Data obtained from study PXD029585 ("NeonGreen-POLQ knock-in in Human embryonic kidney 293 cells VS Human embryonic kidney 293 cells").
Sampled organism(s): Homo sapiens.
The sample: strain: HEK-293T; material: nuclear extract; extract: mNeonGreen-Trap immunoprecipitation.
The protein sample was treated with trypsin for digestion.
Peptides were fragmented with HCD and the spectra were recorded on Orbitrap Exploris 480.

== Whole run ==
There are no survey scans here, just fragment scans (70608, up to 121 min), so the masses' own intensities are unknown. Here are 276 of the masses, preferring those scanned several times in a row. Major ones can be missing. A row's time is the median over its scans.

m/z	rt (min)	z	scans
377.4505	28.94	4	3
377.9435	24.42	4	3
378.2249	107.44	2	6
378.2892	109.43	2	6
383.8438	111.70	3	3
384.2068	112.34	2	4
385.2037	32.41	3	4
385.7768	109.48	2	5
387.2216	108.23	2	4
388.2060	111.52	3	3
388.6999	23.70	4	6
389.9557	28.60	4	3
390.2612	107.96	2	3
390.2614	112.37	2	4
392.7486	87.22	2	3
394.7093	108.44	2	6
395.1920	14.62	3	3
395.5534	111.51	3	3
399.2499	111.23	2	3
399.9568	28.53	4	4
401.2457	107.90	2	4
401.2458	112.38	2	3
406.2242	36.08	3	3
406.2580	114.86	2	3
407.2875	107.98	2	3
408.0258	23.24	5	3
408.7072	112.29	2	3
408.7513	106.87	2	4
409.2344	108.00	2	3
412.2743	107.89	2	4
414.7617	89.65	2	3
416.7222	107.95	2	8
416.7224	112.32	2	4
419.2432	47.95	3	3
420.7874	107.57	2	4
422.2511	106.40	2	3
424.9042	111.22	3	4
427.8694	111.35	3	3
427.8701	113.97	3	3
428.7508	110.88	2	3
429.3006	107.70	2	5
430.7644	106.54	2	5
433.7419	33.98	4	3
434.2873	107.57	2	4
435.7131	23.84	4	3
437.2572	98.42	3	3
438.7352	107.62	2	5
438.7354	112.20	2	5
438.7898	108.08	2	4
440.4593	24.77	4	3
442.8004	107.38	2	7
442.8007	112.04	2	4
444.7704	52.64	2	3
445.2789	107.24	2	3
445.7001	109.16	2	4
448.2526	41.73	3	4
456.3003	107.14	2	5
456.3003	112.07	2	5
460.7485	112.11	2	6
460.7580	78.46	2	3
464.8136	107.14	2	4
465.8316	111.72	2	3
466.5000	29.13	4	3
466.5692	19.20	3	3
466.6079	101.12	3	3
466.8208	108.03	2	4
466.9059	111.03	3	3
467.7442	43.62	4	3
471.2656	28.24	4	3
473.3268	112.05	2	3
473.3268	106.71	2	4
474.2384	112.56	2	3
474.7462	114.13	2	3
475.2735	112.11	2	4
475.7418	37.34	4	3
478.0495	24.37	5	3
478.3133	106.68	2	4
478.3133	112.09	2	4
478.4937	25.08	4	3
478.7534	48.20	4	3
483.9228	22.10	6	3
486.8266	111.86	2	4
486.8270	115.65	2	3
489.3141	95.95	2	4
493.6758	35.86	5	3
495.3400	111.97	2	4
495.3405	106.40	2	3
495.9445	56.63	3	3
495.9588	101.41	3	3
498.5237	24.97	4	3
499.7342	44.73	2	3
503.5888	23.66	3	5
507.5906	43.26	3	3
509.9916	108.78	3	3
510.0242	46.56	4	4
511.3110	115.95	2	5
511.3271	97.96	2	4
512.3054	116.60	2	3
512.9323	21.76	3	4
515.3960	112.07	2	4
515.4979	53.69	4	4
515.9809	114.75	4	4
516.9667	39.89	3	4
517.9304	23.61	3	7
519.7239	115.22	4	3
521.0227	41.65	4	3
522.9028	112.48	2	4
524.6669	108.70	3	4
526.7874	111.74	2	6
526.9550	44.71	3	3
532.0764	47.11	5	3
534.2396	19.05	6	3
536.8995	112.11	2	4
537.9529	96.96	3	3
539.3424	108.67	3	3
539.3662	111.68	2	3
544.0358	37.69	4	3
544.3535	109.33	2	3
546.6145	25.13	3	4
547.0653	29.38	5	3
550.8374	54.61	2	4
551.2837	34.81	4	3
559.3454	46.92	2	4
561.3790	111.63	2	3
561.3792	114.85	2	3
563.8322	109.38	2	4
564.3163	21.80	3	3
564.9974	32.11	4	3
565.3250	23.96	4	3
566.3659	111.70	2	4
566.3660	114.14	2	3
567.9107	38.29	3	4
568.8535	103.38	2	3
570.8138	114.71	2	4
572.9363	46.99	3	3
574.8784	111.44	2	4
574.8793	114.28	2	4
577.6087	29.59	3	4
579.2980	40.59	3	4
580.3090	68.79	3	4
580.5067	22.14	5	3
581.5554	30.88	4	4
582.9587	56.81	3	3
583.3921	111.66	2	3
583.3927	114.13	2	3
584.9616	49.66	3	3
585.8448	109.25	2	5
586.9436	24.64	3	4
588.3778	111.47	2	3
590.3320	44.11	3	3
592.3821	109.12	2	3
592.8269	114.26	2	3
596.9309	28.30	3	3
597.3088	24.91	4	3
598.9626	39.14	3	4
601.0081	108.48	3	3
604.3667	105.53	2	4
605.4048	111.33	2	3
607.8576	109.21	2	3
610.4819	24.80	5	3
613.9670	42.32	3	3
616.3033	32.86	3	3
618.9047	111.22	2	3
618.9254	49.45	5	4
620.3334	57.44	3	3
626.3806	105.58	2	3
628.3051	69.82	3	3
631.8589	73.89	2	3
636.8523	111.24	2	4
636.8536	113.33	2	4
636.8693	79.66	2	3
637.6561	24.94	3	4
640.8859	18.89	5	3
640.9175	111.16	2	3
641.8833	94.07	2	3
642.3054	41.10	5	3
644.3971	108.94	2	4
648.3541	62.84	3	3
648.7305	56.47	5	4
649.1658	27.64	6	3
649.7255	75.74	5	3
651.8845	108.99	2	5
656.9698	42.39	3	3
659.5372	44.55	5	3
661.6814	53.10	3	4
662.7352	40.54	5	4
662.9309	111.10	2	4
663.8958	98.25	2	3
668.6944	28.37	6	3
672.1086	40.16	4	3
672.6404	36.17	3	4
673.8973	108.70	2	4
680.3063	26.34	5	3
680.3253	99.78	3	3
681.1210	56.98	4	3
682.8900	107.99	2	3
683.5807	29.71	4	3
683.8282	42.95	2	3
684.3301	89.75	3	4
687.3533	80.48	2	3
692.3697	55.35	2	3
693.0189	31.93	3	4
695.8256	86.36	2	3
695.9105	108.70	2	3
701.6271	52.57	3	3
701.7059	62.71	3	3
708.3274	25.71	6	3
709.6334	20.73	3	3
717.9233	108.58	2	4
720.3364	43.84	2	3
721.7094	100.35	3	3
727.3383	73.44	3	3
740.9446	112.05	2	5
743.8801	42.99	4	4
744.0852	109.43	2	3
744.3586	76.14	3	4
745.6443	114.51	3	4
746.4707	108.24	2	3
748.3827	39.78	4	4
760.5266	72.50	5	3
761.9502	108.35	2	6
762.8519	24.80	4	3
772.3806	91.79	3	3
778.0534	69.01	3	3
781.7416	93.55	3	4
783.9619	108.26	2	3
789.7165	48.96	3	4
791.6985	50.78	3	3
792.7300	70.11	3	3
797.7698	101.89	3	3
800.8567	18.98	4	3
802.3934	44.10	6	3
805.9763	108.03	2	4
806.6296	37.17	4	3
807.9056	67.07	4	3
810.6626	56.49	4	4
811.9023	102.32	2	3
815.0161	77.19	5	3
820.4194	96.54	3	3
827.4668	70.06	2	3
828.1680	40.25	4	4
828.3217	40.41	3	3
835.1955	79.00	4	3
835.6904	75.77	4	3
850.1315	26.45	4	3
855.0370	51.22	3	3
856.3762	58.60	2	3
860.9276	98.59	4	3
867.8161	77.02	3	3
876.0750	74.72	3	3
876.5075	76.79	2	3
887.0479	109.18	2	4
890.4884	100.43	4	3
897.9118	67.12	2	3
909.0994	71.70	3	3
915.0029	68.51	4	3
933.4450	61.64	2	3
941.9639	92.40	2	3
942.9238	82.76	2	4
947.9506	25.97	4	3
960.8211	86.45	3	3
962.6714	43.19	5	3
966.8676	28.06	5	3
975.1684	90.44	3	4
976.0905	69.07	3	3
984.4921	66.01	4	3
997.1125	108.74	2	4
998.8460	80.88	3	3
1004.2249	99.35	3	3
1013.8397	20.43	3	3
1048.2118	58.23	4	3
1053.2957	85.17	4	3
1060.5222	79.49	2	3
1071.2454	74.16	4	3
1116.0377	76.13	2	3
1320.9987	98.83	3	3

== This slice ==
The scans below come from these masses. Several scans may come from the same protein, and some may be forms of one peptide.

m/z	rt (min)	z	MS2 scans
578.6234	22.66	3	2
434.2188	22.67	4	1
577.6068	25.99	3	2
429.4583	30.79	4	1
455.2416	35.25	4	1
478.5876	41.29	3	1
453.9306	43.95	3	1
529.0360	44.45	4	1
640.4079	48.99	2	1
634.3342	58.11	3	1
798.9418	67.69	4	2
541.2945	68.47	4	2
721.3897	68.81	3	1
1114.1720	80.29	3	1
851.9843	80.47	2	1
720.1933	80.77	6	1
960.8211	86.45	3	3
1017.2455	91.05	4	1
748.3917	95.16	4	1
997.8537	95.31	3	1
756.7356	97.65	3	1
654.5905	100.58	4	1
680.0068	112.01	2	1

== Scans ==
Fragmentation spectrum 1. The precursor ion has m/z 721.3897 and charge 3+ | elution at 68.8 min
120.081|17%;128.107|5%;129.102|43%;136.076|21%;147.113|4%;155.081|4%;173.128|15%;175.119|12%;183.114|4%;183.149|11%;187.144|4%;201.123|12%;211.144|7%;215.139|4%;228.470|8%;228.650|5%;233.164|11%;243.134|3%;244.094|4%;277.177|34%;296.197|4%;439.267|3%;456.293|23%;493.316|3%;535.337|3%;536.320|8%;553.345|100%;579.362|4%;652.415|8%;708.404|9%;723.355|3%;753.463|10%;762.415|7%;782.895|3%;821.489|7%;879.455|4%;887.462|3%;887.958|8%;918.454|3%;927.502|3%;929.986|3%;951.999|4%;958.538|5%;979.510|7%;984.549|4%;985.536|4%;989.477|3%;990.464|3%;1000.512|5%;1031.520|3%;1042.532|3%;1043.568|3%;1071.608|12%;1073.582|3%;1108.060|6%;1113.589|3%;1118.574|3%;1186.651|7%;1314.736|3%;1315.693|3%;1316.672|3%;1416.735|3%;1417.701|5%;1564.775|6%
Ranked matches:
1. FIKPIFTDESYLELYRK, probability 0.90
Source protein: Exosome complex component 10 (EXOSC10, Q01780)
Fragment assignments: y1 = 147.113; y4 = 579.362; y5 = 708.404; y6 = 821.489; y7 = 984.549; y14^2 = 887.462; y1-H2O = 129.102; a2 = 233.164; imm(F) = 120.081; imm(Y) = 136.076
Probable co-eluting peptide: VTLEYRPVIDKTLNEADCATVPPAIR, 4+, precursor 721.89. Ions: y1 = 175.119; b2 = 201.123; y4 = 456.293; y5 = 553.345; y6 = 652.415; y7 = 753.463; b6 = 762.415; b8 = 958.538; y10 = 1042.532; b10 = 1186.651; b11 = 1314.736

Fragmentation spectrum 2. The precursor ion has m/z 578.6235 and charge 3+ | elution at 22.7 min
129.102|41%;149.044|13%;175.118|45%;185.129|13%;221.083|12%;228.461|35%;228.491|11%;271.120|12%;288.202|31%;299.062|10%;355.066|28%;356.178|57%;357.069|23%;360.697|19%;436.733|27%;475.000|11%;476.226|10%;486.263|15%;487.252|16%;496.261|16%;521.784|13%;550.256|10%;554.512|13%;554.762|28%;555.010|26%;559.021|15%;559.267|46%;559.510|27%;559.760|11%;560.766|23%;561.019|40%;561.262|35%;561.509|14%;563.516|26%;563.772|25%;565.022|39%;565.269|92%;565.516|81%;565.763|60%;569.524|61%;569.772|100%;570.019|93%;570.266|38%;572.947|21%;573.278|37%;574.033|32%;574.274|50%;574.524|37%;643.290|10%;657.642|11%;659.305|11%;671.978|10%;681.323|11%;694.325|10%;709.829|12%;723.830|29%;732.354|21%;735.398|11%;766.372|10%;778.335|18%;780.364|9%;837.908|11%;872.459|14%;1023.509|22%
Ranked matches:
1. RGERPDYKGEEELR, probability 0.90
Source protein: Serine/arginine repetitive matrix protein 2 (SRRM2, Q9UQ35)
Fragment assignments: y1 = 175.118; y2 = 288.202; y6 = 732.354; y8 = 1023.509; y9^2 = 569.772; b6^2 = 356.178; b11^2 = 659.305; b12^2 = 723.830; b13^2 = 780.364; y9-H2O^2 = 560.766; y9-NH3^2 = 561.262; b6-NH3 = 694.325; precursor-NH3^3 = 572.947; precursor-NH3^3 iso1 = 573.278

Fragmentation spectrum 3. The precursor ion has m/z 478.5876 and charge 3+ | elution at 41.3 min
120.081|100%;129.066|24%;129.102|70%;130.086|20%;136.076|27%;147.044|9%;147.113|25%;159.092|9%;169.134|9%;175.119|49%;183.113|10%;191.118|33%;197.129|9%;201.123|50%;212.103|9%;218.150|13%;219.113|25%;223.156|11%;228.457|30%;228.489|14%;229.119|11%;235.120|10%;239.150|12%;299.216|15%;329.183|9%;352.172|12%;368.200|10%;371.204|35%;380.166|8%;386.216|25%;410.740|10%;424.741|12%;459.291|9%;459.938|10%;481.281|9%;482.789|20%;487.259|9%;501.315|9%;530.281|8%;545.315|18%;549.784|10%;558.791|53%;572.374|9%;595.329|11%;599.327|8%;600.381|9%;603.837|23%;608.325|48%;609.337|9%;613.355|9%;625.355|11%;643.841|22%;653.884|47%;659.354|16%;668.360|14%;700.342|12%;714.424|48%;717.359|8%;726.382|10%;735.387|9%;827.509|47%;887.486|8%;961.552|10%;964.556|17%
Ranked matches:
1. FAVGTAGLGAEERR, probability 0.99
Source protein: Beta-1,3-galactosyltransferase 6 (B3GALT6, Q96L58)
Fragment assignments: y1 = 175.119; y6 = 717.359; y10^2 = 530.281; y11^2 = 558.791; y12^2 = 608.325; y13^2 = 643.841; b2 = 219.113; y6-NH3 = 700.342; y11-H2O^2 = 549.784; a2 = 191.118; int AVGT = 329.183; imm(F) = 120.081

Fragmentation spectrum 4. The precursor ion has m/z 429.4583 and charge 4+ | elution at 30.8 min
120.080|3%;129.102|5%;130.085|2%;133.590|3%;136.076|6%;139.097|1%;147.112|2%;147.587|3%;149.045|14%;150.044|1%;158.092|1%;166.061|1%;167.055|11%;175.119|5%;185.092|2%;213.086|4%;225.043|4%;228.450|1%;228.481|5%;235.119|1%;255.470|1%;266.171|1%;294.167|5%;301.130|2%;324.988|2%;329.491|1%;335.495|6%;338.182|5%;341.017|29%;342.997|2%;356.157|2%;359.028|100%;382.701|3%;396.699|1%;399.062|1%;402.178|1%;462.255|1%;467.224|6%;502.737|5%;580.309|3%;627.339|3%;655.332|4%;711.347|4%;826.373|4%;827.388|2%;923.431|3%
Ranked matches:
1. RHPTYHPDMIEYR, probability 0.99
Source protein: Krueppel-like factor 14 (KLF14, Q8TD94)
Fragment assignments: y1 = 175.119; y2 = 338.182; y3 = 467.224; y4 = 580.309; y5 = 711.347; y6 = 826.373; y7 = 923.431; b2 = 294.167; b2^2 = 147.587; b5 = 655.332; b6^2 = 396.699; b8^2 = 502.737; b8^3 = 335.495; y1-NH3 = 158.092; a2 = 266.171; a5 = 627.339; int TYH = 402.178; imm(Y) = 136.076

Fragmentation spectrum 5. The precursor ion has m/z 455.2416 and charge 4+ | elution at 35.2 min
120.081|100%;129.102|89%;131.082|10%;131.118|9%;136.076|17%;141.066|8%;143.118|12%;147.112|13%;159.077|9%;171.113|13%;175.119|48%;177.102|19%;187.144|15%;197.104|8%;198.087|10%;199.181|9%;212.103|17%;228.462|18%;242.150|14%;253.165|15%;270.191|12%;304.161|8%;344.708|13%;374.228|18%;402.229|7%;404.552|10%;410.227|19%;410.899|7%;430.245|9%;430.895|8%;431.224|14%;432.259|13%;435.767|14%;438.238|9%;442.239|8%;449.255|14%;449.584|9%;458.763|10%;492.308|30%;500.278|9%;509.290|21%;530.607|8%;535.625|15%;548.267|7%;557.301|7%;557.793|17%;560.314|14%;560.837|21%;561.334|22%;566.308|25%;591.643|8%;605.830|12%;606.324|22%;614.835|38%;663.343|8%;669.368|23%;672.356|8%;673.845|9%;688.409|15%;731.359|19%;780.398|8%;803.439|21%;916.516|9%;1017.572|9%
Ranked matches:
1. LGTGFNPNTLDKQKER, probability 0.99
Source protein: Dedicator of cytokinesis protein 7 (DOCK7, Q96N67)
Fragment assignments: y1 = 175.119; y2 = 304.161; y3 = 432.259; y4 = 560.314; y5 = 688.409; y5^2 = 344.708; y6 = 803.439; y6^2 = 402.229; y7 = 916.516; y7^2 = 458.763; y8 = 1017.572; y8^2 = 509.290; y9^2 = 566.308; y10^2 = 614.835; y10^3 = 410.227; b2 = 171.113; y8-H2O^2 = 500.278; y9-H2O^2 = 557.301; y9-NH3^2 = 557.793; y10-H2O^2 = 605.830; y10-NH3^2 = 606.324; y11-NH3^2 = 663.343; a2 = 143.118; int GT-CO = 131.082; int GT-H2O = 141.066; int GT = 159.077; int NP = 212.103; imm(F) = 120.081

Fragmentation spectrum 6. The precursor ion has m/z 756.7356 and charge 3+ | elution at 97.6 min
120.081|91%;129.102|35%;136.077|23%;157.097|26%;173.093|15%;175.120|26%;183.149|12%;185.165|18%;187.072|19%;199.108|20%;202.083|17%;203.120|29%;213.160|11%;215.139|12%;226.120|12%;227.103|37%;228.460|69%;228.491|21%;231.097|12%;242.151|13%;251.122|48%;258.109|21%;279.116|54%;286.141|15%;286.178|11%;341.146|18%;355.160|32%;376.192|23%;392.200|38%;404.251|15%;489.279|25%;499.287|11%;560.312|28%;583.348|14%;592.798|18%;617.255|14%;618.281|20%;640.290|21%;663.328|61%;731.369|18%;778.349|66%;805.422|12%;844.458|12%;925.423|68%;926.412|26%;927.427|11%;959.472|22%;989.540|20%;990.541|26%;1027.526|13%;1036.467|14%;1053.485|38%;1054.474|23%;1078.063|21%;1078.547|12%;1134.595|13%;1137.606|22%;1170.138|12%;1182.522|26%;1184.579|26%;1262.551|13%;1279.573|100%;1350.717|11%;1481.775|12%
Ranked matches:
1. QLVEIILTACPQDLIQAEDR, probability 0.90
Source protein: Nuclear pore complex protein Nup205 (NUP205, Q92621)
Fragment assignments: y1 = 175.120; y5 = 618.281; y6 = 731.369; y7 = 844.458; y8 = 959.472; y10 = 1184.579; y10^2 = 592.798; b2 = 242.151; b5 = 583.348; precursor^2 = 1134.595
Probable co-eluting peptide: FMLVLASNLPEQFDCAINSR, 3+, precursor 756.71. Ions: b2 = 279.116; y3 = 376.192; b3 = 392.200; y4 = 489.279; y5 = 560.312; y6 = 663.328; y7 = 778.349; y8 = 925.423; y9 = 1053.485; y10 = 1182.522; y11 = 1279.573

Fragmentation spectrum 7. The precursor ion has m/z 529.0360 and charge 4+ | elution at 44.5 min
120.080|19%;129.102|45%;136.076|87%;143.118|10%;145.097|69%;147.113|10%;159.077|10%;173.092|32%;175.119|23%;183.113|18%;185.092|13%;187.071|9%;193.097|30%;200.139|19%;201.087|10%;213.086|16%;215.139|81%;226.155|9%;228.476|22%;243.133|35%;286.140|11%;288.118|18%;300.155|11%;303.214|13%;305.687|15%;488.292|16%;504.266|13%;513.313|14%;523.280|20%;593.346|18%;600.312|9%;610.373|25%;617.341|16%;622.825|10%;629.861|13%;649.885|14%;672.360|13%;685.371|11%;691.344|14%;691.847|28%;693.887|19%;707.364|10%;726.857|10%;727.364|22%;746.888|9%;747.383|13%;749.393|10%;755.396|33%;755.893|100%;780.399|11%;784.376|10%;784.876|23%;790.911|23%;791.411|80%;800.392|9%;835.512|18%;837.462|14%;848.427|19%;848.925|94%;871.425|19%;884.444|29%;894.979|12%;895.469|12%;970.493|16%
Ranked matches:
1. QVPDTSVQETDRILVEKR, probability 0.90
Source protein: ER membrane protein complex subunit 4 (EMC4, Q5J8M3)
Fragment assignments: y1 = 175.119; y2 = 303.214; y10^2 = 629.861; y11^2 = 693.887; y14^2 = 837.462; y15^2 = 894.979; b7 = 727.364; y4-H2O = 513.313; y11-NH3^2 = 685.371; b13-NH3^2 = 726.857; a2 = 200.139

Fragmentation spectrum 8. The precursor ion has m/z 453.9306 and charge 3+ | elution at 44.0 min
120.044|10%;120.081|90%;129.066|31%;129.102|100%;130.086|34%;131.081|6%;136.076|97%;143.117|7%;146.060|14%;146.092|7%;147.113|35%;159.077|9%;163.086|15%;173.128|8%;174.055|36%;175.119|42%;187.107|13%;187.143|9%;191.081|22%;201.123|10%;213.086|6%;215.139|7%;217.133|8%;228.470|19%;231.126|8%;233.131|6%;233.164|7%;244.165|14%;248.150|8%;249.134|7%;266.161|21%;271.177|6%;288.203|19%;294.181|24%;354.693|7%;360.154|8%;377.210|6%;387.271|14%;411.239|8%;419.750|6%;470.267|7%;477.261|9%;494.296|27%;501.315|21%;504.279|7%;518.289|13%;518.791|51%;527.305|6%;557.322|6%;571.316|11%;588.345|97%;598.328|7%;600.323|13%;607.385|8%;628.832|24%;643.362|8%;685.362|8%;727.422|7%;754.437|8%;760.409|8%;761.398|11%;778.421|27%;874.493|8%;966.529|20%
Ranked matches:
1. KHKPDFISLFK, probability 0.99
Source protein: Nuclear pore complex protein Nup205 (NUP205, Q92621)
Fragment assignments: y1 = 147.113; y2 = 294.181; y4 = 494.296; y5 = 607.385; y8 = 966.529; b2 = 266.161; b6^2 = 377.210; b8^2 = 477.261; y1-H2O = 129.102; y1-NH3 = 130.086; b2-H2O = 248.150; b2-NH3 = 249.134; b10-H2O^2 = 598.328; int PDF = 360.154; imm(F) = 120.081

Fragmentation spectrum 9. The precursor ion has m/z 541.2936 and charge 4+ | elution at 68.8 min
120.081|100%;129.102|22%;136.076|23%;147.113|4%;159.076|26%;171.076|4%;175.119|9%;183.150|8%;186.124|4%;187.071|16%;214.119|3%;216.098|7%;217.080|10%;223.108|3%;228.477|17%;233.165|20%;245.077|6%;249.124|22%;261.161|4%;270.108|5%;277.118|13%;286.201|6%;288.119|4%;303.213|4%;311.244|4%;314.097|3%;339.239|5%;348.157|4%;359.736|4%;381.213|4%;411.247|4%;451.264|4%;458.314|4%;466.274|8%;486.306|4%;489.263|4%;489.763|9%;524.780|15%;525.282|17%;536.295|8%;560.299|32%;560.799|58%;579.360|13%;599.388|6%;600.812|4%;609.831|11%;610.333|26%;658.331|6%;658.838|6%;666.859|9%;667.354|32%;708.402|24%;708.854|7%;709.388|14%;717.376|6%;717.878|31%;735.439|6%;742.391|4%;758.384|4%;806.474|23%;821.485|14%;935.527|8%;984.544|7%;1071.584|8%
The same neutral mass as scan 1, at another charge and at about the same time. Shared peaks include scan 1's y1, y4, y5, y6 and y7.
Ranked matches:
1. FIKPIFTDESYLELYRK, probability 0.99
Source protein: Exosome complex component 10 (EXOSC10, Q01780)
Fragment assignments: y1 = 147.113; y2 = 303.213; y3 = 466.274; y4 = 579.360; y5 = 708.402; y6 = 821.485; y6^2 = 411.247; y7 = 984.544; y8 = 1071.584; y8^2 = 536.295; y9^2 = 600.812; y10^2 = 658.331; y11^2 = 708.854; b2 = 261.161; b4 = 486.306; b5 = 599.388; y1-H2O = 129.102; b3-H2O^2 = 186.124; a2 = 233.165; a4 = 458.314; int IKP = 339.239; imm(F) = 120.081; imm(Y) = 136.076; y10^2 iso1 = 658.838

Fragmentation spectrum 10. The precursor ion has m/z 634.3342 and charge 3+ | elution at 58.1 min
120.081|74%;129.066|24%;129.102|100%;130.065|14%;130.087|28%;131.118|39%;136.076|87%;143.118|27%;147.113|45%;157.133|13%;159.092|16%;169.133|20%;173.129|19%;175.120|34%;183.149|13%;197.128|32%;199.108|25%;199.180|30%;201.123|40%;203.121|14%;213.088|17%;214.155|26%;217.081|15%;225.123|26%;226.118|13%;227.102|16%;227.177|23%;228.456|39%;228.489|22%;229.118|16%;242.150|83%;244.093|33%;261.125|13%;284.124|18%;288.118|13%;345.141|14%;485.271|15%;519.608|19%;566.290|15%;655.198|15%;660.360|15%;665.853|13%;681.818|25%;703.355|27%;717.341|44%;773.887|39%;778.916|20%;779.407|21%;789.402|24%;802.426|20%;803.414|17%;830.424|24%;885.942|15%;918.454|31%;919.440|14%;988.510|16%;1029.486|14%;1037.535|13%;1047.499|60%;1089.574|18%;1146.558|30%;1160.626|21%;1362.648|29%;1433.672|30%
Ranked matches:
1. IQILASEVEEEEERVK, probability 0.99
Source protein: Centromere protein Q (CENPQ, Q7L2Z9)
Fragment assignments: y1 = 147.113; y5 = 660.360; y6 = 789.402; y7 = 918.454; y8 = 1047.499; y9 = 1146.558; y11 = 1362.648; y11^2 = 681.818; y12 = 1433.672; y12^2 = 717.341; y13^2 = 773.887; y14^2 = 830.424; b2 = 242.150; y1-H2O = 129.102; y1-NH3 = 130.087; y8-H2O = 1029.486; y15-NH3^2 = 885.942; b2-NH3 = 225.123; a2 = 214.155; int ASE = 288.118

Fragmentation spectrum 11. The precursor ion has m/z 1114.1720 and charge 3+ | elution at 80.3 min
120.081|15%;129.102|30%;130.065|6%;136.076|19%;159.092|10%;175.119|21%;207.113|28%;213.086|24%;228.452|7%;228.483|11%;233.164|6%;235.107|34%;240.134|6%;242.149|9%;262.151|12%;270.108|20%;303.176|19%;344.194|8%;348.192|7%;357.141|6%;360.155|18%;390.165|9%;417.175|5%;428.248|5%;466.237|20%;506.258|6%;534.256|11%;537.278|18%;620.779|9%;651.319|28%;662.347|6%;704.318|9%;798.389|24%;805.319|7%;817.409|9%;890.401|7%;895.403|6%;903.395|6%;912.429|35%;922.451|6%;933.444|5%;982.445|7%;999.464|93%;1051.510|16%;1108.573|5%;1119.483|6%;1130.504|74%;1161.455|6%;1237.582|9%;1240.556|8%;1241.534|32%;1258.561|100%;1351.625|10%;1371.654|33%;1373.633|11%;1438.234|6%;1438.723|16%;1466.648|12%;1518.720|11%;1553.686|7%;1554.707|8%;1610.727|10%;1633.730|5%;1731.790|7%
Ranked matches:
1. AYIGEKPYEWNDSGPDFIQMSNFNAYQR, probability 0.99
Source protein: RB-associated KRAB zinc finger protein (RBAK, Q9NYW8)
Fragment assignments: y1 = 175.119; y2 = 303.176; y3 = 466.237; y4 = 537.278; y5 = 651.319; y6 = 798.389; y7 = 912.429; y8 = 999.464; y9 = 1130.504; y10 = 1258.561; y11 = 1371.654; y12 = 1518.720; y13 = 1633.730; b2 = 235.107; b3 = 348.192; b5 = 534.256; b6 = 662.347; b9 = 1051.510; b10 = 1237.582; b11 = 1351.625; b12 = 1466.648; b13 = 1553.686; b14 = 1610.727; y7-NH3 = 895.403; y8-NH3 = 982.445; y10-H2O = 1240.556; y10-NH3 = 1241.534; y10-H2O^2 = 620.779; b16-NH3^2 = 903.395; a2 = 207.113; a5 = 506.258; int PD = 213.086; int IQ = 242.149; int GPD = 270.108; int DSGP = 357.141; int PDF = 360.155; int PYE = 390.165; int GPDF = 417.175; int IGEK = 428.248; int PYEWND = 805.319; imm(F) = 120.081; imm(Y) = 136.076; imm(W) = 159.092

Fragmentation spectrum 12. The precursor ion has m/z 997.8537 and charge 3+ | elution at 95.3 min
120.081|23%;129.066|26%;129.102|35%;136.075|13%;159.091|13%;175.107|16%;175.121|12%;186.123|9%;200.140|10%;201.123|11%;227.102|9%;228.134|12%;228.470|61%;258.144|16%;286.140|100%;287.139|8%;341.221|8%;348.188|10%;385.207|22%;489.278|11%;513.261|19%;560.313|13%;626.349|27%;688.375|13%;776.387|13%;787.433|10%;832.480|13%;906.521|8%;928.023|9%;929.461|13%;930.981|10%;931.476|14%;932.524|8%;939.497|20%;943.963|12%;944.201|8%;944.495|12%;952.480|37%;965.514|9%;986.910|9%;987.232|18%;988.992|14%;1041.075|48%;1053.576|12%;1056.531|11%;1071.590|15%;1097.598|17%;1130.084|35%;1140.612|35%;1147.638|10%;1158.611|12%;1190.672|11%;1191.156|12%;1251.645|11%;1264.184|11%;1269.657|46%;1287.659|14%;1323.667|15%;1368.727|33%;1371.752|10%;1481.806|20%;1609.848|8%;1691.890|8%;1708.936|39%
Ranked matches:
1. LSSASTGKPPLSVEDDFEKLIWEISGGK selected as M+1, probability 0.60
Source protein: Zinc finger CCCH domain-containing protein 11A (ZC3H11A, O75152), if the peptide is right
Fragment assignments: y4 = 348.188; y7 = 776.387; y20^2 = 1130.084; b2 = 201.123; y1-H2O = 129.102; y2-H2O = 186.123; imm(F) = 120.081; imm(W) = 159.091

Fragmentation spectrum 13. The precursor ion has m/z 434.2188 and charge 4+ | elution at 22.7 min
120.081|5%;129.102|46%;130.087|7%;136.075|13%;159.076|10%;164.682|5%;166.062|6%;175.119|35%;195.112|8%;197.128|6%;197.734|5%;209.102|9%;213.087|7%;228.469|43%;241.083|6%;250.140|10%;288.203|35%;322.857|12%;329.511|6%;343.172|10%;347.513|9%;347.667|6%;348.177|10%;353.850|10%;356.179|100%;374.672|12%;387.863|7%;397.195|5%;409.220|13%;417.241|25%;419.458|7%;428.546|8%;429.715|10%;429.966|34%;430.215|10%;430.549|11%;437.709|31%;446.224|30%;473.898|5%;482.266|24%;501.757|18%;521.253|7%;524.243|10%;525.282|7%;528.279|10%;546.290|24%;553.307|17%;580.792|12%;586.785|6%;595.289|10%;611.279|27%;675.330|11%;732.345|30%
Same neutral mass as scan 2, at another charge and at about the same time. Recurring here: scan 2's b6^2, y1, y2 and y6.
Ranked matches:
1. RGERPDYKGEEELR, probability 0.99
Source protein: Serine/arginine repetitive matrix protein 2 (SRRM2, Q9UQ35)
Fragment assignments: y1 = 175.119; y2 = 288.203; y3 = 417.241; y4 = 546.290; y5 = 675.330; y6 = 732.345; b3 = 343.172; b4^2 = 250.140; b6^2 = 356.179; b7^2 = 437.709; b8^2 = 501.757; b9^3 = 353.850; y4-H2O = 528.279; b6-NH3^2 = 347.667; precursor-H2O^4 = 429.715; precursor-NH3^4 = 429.966; int PD = 213.087; imm(Y) = 136.075; precursor-NH3^4 iso1 = 430.215

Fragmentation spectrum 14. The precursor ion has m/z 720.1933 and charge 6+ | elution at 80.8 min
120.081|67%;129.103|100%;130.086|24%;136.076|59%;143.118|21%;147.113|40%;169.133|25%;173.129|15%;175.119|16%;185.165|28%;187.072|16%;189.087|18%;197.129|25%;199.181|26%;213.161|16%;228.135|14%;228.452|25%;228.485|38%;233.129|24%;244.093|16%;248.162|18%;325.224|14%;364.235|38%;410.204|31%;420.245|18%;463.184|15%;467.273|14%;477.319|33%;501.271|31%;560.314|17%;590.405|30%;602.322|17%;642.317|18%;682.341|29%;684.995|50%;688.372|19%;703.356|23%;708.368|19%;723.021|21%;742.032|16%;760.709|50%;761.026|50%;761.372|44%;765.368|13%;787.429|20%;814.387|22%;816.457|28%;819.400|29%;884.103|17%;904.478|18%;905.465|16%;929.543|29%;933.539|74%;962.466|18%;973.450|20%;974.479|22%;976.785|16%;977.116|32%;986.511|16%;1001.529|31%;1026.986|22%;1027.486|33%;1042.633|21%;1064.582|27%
Ranked matches:
1. LLHLLLDDMPVKPYSDGEGGIEDENRSVSGFLHFDTATK, probability 0.90
Source protein: Nuclear pore complex protein Nup205 (NUP205, Q92621)
Fragment assignments: y1 = 147.113; y2 = 248.162; y4 = 420.245; y6 = 682.341; y7 = 819.400; y7^2 = 410.204; y17^2 = 962.466; y18^2 = 1026.986; y18^3 = 684.995; y21^3 = 760.709; y27^3 = 976.785; b3 = 364.235; b4 = 477.319; b5 = 590.405; b8 = 933.539; b8^2 = 467.273; b9 = 1064.582; y1-H2O = 129.103; y1-NH3 = 130.086; b14-NH3^2 = 816.457; a2 = 199.181; int PV-CO = 169.133; int GE = 187.072; int PV = 197.129; int GGI = 228.135; int EN = 244.093; int PVK = 325.224; int PYSD = 463.184; imm(F) = 120.081; imm(Y) = 136.076; y27^3 iso1 = 977.116; y18^2 iso1 = 1027.486

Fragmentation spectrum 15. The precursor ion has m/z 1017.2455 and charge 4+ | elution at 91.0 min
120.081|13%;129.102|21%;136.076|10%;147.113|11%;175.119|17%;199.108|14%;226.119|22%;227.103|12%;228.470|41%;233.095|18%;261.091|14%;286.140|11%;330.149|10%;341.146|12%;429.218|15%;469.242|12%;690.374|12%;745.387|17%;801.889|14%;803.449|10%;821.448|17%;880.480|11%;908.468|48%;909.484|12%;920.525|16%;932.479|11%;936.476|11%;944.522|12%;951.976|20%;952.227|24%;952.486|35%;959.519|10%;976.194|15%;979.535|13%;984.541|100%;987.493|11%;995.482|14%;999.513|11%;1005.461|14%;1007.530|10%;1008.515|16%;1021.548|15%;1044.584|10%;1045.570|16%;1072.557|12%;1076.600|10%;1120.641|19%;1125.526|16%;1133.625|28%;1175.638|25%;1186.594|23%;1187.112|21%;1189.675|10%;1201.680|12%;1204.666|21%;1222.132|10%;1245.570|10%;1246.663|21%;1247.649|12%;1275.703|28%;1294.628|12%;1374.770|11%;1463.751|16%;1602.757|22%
Ranked matches:
1. MEPENKYLPELM(+15.99)AEKDSLDPSFTHAMQLLTAEIEK selected as M+1, probability 0.90
Source protein: KH domain-containing, RNA-binding, signal transduction-associated protein 1 (KHDRBS1, Q07666)
Fragment assignments: y1 = 147.113; y6 = 690.374; y7 = 803.449; y9 = 1044.584; y10 = 1175.638; y11 = 1246.663; y16^2 = 908.468; y33^4 = 951.976; b2 = 261.091; b8 = 1005.461; b19^2 = 1125.526; y1-H2O = 129.102; a2 = 233.095; a3 = 330.149; int PEN = 341.146; int PENK = 469.242; int PENKYL = 745.387; imm(F) = 120.081; imm(Y) = 136.076; y33^4 iso1 = 952.227; y33^4 iso2 = 952.486

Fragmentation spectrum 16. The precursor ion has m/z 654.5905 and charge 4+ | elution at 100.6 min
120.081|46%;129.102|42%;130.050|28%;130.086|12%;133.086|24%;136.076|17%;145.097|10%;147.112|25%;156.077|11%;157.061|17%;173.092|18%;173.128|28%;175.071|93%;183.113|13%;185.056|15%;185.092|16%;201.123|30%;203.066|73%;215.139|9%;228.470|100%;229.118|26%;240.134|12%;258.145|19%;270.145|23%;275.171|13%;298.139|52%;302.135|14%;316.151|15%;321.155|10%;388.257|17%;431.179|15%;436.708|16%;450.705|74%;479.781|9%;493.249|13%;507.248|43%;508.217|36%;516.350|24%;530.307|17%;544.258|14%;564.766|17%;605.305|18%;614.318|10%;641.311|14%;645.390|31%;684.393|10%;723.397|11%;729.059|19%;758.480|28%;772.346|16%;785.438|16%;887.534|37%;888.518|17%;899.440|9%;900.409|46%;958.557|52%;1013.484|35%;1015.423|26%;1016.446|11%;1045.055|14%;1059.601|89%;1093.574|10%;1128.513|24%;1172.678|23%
Ranked matches:
1. DSLDPSFTHAMQLLTAEIEKIQK, probability 0.99
Source protein: KH domain-containing, RNA-binding, signal transduction-associated protein 1 (KHDRBS1, Q07666)
Fragment assignments: y1 = 147.112; y2 = 275.171; y3 = 388.257; y4 = 516.350; y5 = 645.390; y6 = 758.480; y7 = 887.534; y8 = 958.557; y8^2 = 479.781; y9 = 1059.601; y9^2 = 530.307; y10 = 1172.678; y19^3 = 729.059; b2 = 203.066; b3 = 316.151; b4 = 431.179; y1-H2O = 129.102; y1-NH3 = 130.086; y2-NH3 = 258.145; b2-H2O = 185.056; b3-H2O = 298.139; a2 = 175.071; int TA-CO = 145.097; int TA = 173.092; int SL-CO = 173.128; int SL-H2O = 183.113; int PS = 185.092; int SL = 201.123; int LT = 215.139; int LD = 229.118; int TAE = 302.135; imm(F) = 120.081

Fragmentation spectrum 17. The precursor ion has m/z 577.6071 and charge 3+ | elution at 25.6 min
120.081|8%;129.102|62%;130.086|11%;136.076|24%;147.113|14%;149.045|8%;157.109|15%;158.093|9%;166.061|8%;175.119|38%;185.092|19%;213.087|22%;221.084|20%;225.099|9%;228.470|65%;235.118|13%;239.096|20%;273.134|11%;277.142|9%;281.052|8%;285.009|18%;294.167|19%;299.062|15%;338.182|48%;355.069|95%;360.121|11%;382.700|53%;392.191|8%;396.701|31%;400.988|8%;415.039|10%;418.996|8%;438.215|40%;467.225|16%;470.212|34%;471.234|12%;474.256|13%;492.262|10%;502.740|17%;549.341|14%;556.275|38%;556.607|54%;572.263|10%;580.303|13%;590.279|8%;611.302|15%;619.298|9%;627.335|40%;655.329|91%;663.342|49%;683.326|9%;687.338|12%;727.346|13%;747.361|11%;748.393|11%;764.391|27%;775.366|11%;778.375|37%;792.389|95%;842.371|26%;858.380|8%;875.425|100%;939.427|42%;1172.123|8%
Against scan 4, this peptide measures about 16.00 Da heavier. Recurring here: scan 4's b2, b5, b6^2, b8^2, y1, y2, y3 and y4. Moved by the same mass: that scan's y5 to 727.346, y6 to 842.371, y7 to 939.427.
Ranked matches:
1. RHPTYHPDM(+15.99)IEYR, probability 0.99
Source protein: Krueppel-like factor 14 (KLF14, Q8TD94)
Fragment assignments: y1 = 175.119; y2 = 338.182; y3 = 467.225; y4 = 580.303; y5 = 727.346; y6 = 842.371; y7 = 939.427; y7^2 = 470.212; b2 = 294.167; b4 = 492.262; b5 = 655.329; b6 = 792.389; b6^2 = 396.701; b8^2 = 502.740; y1-H2O = 157.109; y1-NH3 = 158.093; y5-CH4SO = 663.342; y6-CH4SO = 778.375; y7-CH4SO = 875.425; y7-CH4SO^2 = 438.215; b2-NH3 = 277.142; b4-H2O = 474.256; b6-NH3 = 775.366; a5 = 627.335; a6 = 764.391; precursor-CH4SO^3 = 556.275; int PDM(+15.99) = 360.121; imm(Y) = 136.076; precursor-CH4SO^3 iso1 = 556.607

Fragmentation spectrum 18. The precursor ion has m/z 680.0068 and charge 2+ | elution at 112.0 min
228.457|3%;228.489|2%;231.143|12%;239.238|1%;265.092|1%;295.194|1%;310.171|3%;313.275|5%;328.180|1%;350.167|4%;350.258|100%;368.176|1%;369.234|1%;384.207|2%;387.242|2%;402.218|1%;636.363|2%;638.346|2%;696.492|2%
Ranked matches: none found

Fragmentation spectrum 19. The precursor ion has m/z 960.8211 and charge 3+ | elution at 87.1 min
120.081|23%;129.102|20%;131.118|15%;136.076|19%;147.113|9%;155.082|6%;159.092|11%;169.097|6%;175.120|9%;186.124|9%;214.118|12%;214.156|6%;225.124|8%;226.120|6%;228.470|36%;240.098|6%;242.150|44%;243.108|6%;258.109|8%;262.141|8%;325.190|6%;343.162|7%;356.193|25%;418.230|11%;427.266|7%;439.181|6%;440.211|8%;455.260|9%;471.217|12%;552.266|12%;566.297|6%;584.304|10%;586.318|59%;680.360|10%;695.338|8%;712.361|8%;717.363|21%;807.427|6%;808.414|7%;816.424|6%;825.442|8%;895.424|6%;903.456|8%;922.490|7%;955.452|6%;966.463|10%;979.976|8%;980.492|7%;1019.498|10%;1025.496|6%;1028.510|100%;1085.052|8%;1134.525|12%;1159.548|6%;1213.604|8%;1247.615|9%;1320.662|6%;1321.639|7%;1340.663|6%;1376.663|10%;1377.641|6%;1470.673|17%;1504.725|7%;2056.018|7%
Ranked matches:
1. LQNVEQLPPDEIKELCQSVMPAGVDK, probability 0.99
Source protein: Nuclear pore complex protein Nup205 (NUP205, Q92621)
Fragment assignments: y1 = 147.113; y2 = 262.141; y4 = 418.230; y6 = 586.318; y7 = 717.363; y8 = 816.424; y9 = 903.456; y11 = 1134.525; y12 = 1247.615; y13 = 1376.663; y14 = 1504.725; y18^2 = 979.976; y19 = 2056.018; y19^2 = 1028.510; y20^2 = 1085.052; y22^2 = 1213.604; b2 = 242.150; b3 = 356.193; b4 = 455.260; b5 = 584.304; b6 = 712.361; b7 = 825.442; b8 = 922.490; y1-H2O = 129.102; y19-H2O^2 = 1019.498; b2-NH3 = 225.124; b5-H2O = 566.297; b6-NH3 = 695.338; b7-H2O = 807.427; b7-NH3 = 808.414; b17-H2O^2 = 980.492; a2 = 214.156; a4 = 427.266; int PA = 169.097; int NV-CO = 186.124; int NV = 214.118; int PAG = 226.120; int EQ-H2O = 240.098; int QN = 243.108; int EQ = 258.109; int NVE = 343.162; int PPDE = 439.181; int PAGVD = 440.211; int QNVE = 471.217; int PPDEI = 552.266; int PPDEIK = 680.360

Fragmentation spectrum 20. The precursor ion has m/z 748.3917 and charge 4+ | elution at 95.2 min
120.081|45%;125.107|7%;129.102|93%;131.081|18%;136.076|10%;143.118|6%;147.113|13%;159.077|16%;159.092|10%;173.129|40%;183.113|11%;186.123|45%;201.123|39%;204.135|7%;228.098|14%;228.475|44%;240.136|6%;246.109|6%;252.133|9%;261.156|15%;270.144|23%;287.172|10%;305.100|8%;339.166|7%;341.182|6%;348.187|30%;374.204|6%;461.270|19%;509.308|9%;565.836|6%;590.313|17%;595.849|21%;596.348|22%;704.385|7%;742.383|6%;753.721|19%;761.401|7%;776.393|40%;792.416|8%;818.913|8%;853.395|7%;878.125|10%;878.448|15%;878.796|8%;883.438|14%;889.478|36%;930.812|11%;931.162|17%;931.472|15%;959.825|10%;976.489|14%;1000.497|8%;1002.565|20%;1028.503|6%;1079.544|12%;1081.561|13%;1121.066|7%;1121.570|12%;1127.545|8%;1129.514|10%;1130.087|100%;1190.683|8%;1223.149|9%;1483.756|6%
Ranked matches:
1. LSSASTGKPPLSVEDDFEKLIWEISGGK, probability 0.99
Source protein: Zinc finger CCCH domain-containing protein 11A (ZC3H11A, O75152)
Fragment assignments: y1 = 147.113; y2 = 204.135; y3 = 261.156; y3^2 = 131.081; y4 = 348.187; y5 = 461.270; y6 = 590.313; y7 = 776.393; y8 = 889.478; y9 = 1002.565; y10^2 = 565.836; y13^2 = 761.401; y14^2 = 818.913; y15^2 = 883.438; y17^2 = 976.489; y19^2 = 1081.561; y20^2 = 1130.087; y20^3 = 753.721; y24^3 = 878.125; y26^3 = 930.812; y27^3 = 959.825; b2 = 201.123; y1-H2O = 129.102; y2-H2O = 186.123; y20-H2O^2 = 1121.066; y20-NH3^2 = 1121.570; b2-H2O = 183.113; b3-H2O = 270.144; b4-H2O = 341.182; a2 = 173.129; int SA = 159.077; int SSA-H2O = 228.098; int SSA = 246.109; int TGK = 287.172; int STGK = 374.204; imm(F) = 120.081; imm(W) = 159.092

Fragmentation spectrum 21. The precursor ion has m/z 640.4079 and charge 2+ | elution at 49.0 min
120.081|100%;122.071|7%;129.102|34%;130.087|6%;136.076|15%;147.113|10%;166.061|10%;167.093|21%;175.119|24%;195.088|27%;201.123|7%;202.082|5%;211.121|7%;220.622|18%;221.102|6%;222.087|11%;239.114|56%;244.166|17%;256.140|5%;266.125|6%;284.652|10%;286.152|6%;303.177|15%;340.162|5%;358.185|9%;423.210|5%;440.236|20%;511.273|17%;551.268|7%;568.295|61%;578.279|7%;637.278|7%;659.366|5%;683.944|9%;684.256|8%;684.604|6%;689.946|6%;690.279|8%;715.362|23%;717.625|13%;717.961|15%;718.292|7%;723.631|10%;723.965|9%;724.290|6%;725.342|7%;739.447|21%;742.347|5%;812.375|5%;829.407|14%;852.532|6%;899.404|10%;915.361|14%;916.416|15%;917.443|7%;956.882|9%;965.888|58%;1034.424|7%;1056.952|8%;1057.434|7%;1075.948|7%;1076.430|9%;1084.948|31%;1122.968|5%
Ranked matches:
1. KTVVLPPIVASR, probability 0.90
Source protein: Zinc finger CCCH domain-containing protein 11A (ZC3H11A, O75152)
Fragment assignments: y1 = 175.119; y7 = 739.447; y8 = 852.532

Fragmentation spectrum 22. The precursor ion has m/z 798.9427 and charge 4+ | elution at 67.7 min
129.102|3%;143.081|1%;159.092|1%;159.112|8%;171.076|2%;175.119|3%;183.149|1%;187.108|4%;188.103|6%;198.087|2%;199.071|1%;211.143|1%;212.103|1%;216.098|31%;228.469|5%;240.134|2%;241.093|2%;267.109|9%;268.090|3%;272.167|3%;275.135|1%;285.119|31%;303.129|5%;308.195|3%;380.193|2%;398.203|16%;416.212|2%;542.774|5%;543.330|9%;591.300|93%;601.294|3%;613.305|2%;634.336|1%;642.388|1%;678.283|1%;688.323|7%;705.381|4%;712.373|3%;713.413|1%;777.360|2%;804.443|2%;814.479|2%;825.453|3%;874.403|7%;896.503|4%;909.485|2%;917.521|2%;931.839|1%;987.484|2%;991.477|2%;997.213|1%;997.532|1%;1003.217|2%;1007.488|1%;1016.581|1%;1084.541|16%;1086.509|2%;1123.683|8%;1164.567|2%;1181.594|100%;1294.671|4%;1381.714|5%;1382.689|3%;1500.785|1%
Ranked matches:
1. SVLTPLRGDVASCNTQVAEKPVLTAVPGITR, probability 0.60
Source protein: Zinc finger CCCH domain-containing protein 11A (ZC3H11A, O75152), if the peptide is right
Fragment assignments: y1 = 175.119; y5 = 543.330; y5^2 = 272.167; y6 = 642.388; y8 = 814.479; y11 = 1123.683; b2 = 187.108; a2 = 159.112
Probable co-eluting peptide: NTSLPPLWSPEAER, 2+, precursor 798.91. Ions: b2 = 216.098; b3 = 303.129; b4 = 416.212; y5 = 601.294; y6 = 688.323; y7 = 874.403; b8 = 909.485; y8 = 987.484; y9 = 1084.541; y10 = 1181.594; y12 = 1381.714

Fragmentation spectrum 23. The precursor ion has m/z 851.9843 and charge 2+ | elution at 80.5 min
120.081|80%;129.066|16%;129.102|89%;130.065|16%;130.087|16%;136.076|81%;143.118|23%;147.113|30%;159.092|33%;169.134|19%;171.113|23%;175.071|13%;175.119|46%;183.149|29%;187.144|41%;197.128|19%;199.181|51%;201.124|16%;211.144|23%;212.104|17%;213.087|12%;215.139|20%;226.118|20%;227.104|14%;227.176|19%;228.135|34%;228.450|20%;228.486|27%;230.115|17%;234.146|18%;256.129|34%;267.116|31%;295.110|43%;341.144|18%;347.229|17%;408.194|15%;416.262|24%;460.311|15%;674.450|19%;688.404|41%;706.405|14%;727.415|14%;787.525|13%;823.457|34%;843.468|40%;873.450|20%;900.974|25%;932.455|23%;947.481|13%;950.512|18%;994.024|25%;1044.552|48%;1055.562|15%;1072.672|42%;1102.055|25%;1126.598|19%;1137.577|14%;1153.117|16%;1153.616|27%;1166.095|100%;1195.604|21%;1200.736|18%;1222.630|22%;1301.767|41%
Ranked matches:
1. SSVQTQGEVITLLLSK, probability 0.99
Source protein: Zinc finger protein ZFAT (ZFAT, Q9P243)
Fragment assignments: y1 = 147.113; y2 = 234.146; y3 = 347.229; y4 = 460.311; y6 = 674.450; y7 = 787.525; y10 = 1072.672; y11 = 1200.736; y12 = 1301.767; b2 = 175.071; y1-H2O = 129.102; y1-NH3 = 130.087; y13-H2O^2 = 706.405; b3-H2O = 256.129; precursor-NH3^2 = 843.468

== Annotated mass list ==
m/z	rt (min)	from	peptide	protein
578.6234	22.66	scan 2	RGERPDYKGEEELR	SRRM2
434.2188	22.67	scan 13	RGERPDYKGEEELR	SRRM2
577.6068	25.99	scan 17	RHPTYHPDM(+15.99)IEYR	KLF14
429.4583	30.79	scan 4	RHPTYHPDMIEYR	KLF14
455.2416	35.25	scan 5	LGTGFNPNTLDKQKER	DOCK7
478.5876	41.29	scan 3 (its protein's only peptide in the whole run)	FAVGTAGLGAEERR	B3GALT6 (rests on one peptide)
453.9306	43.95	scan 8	KHKPDFISLFK	NUP205
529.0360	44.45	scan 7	QVPDTSVQETDRILVEKR	EMC4
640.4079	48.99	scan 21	KTVVLPPIVASR	ZC3H11A
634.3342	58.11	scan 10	IQILASEVEEEEERVK	CENPQ
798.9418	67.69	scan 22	SVLTPLRGDVASCNTQVAEKPVLTAVPGITR (uncertain)	ZC3H11A, if the peptide is right
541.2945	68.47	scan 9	FIKPIFTDESYLELYRK	EXOSC10
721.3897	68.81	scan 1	FIKPIFTDESYLELYRK	EXOSC10
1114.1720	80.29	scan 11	AYIGEKPYEWNDSGPDFIQMSNFNAYQR	RBAK
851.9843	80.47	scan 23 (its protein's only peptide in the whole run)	SSVQTQGEVITLLLSK	ZFAT (rests on one peptide)
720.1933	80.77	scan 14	LLHLLLDDMPVKPYSDGEGGIEDENRSVSGFLHFDTATK	NUP205
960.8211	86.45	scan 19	LQNVEQLPPDEIKELCQSVMPAGVDK	NUP205
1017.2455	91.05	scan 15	MEPENKYLPELM(+15.99)AEKDSLDPSFTHAMQLLTAEIEK selected as M+1	KHDRBS1
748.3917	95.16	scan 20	LSSASTGKPPLSVEDDFEKLIWEISGGK	ZC3H11A
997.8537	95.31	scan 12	LSSASTGKPPLSVEDDFEKLIWEISGGK selected as M+1 (uncertain)	ZC3H11A, if the peptide is right
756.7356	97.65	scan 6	QLVEIILTACPQDLIQAEDR	NUP205
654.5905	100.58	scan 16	DSLDPSFTHAMQLLTAEIEKIQK	KHDRBS1
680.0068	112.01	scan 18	not assigned	-

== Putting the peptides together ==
- Scans 6, 8, 14 and 19: 4 peptides of Nuclear pore complex protein Nup205 (NUP205, Q92621). These scans cover residues 45-55, 1139-1177, 1288-1307 and 1840-1865 of its 2012 residues.
- Scans 15 and 16: 2 peptides of KH domain-containing, RNA-binding, signal transduction-associated protein 1 (KHDRBS1, Q07666). These scans cover residues 97-134 of its 443 residues.
- Scans 20 and 21: 2 peptides of Zinc finger CCCH domain-containing protein 11A (ZC3H11A, O75152). These scans cover residues 442-453 and 757-784 of its 810 residues. Scans 12 and 22 may belong here too.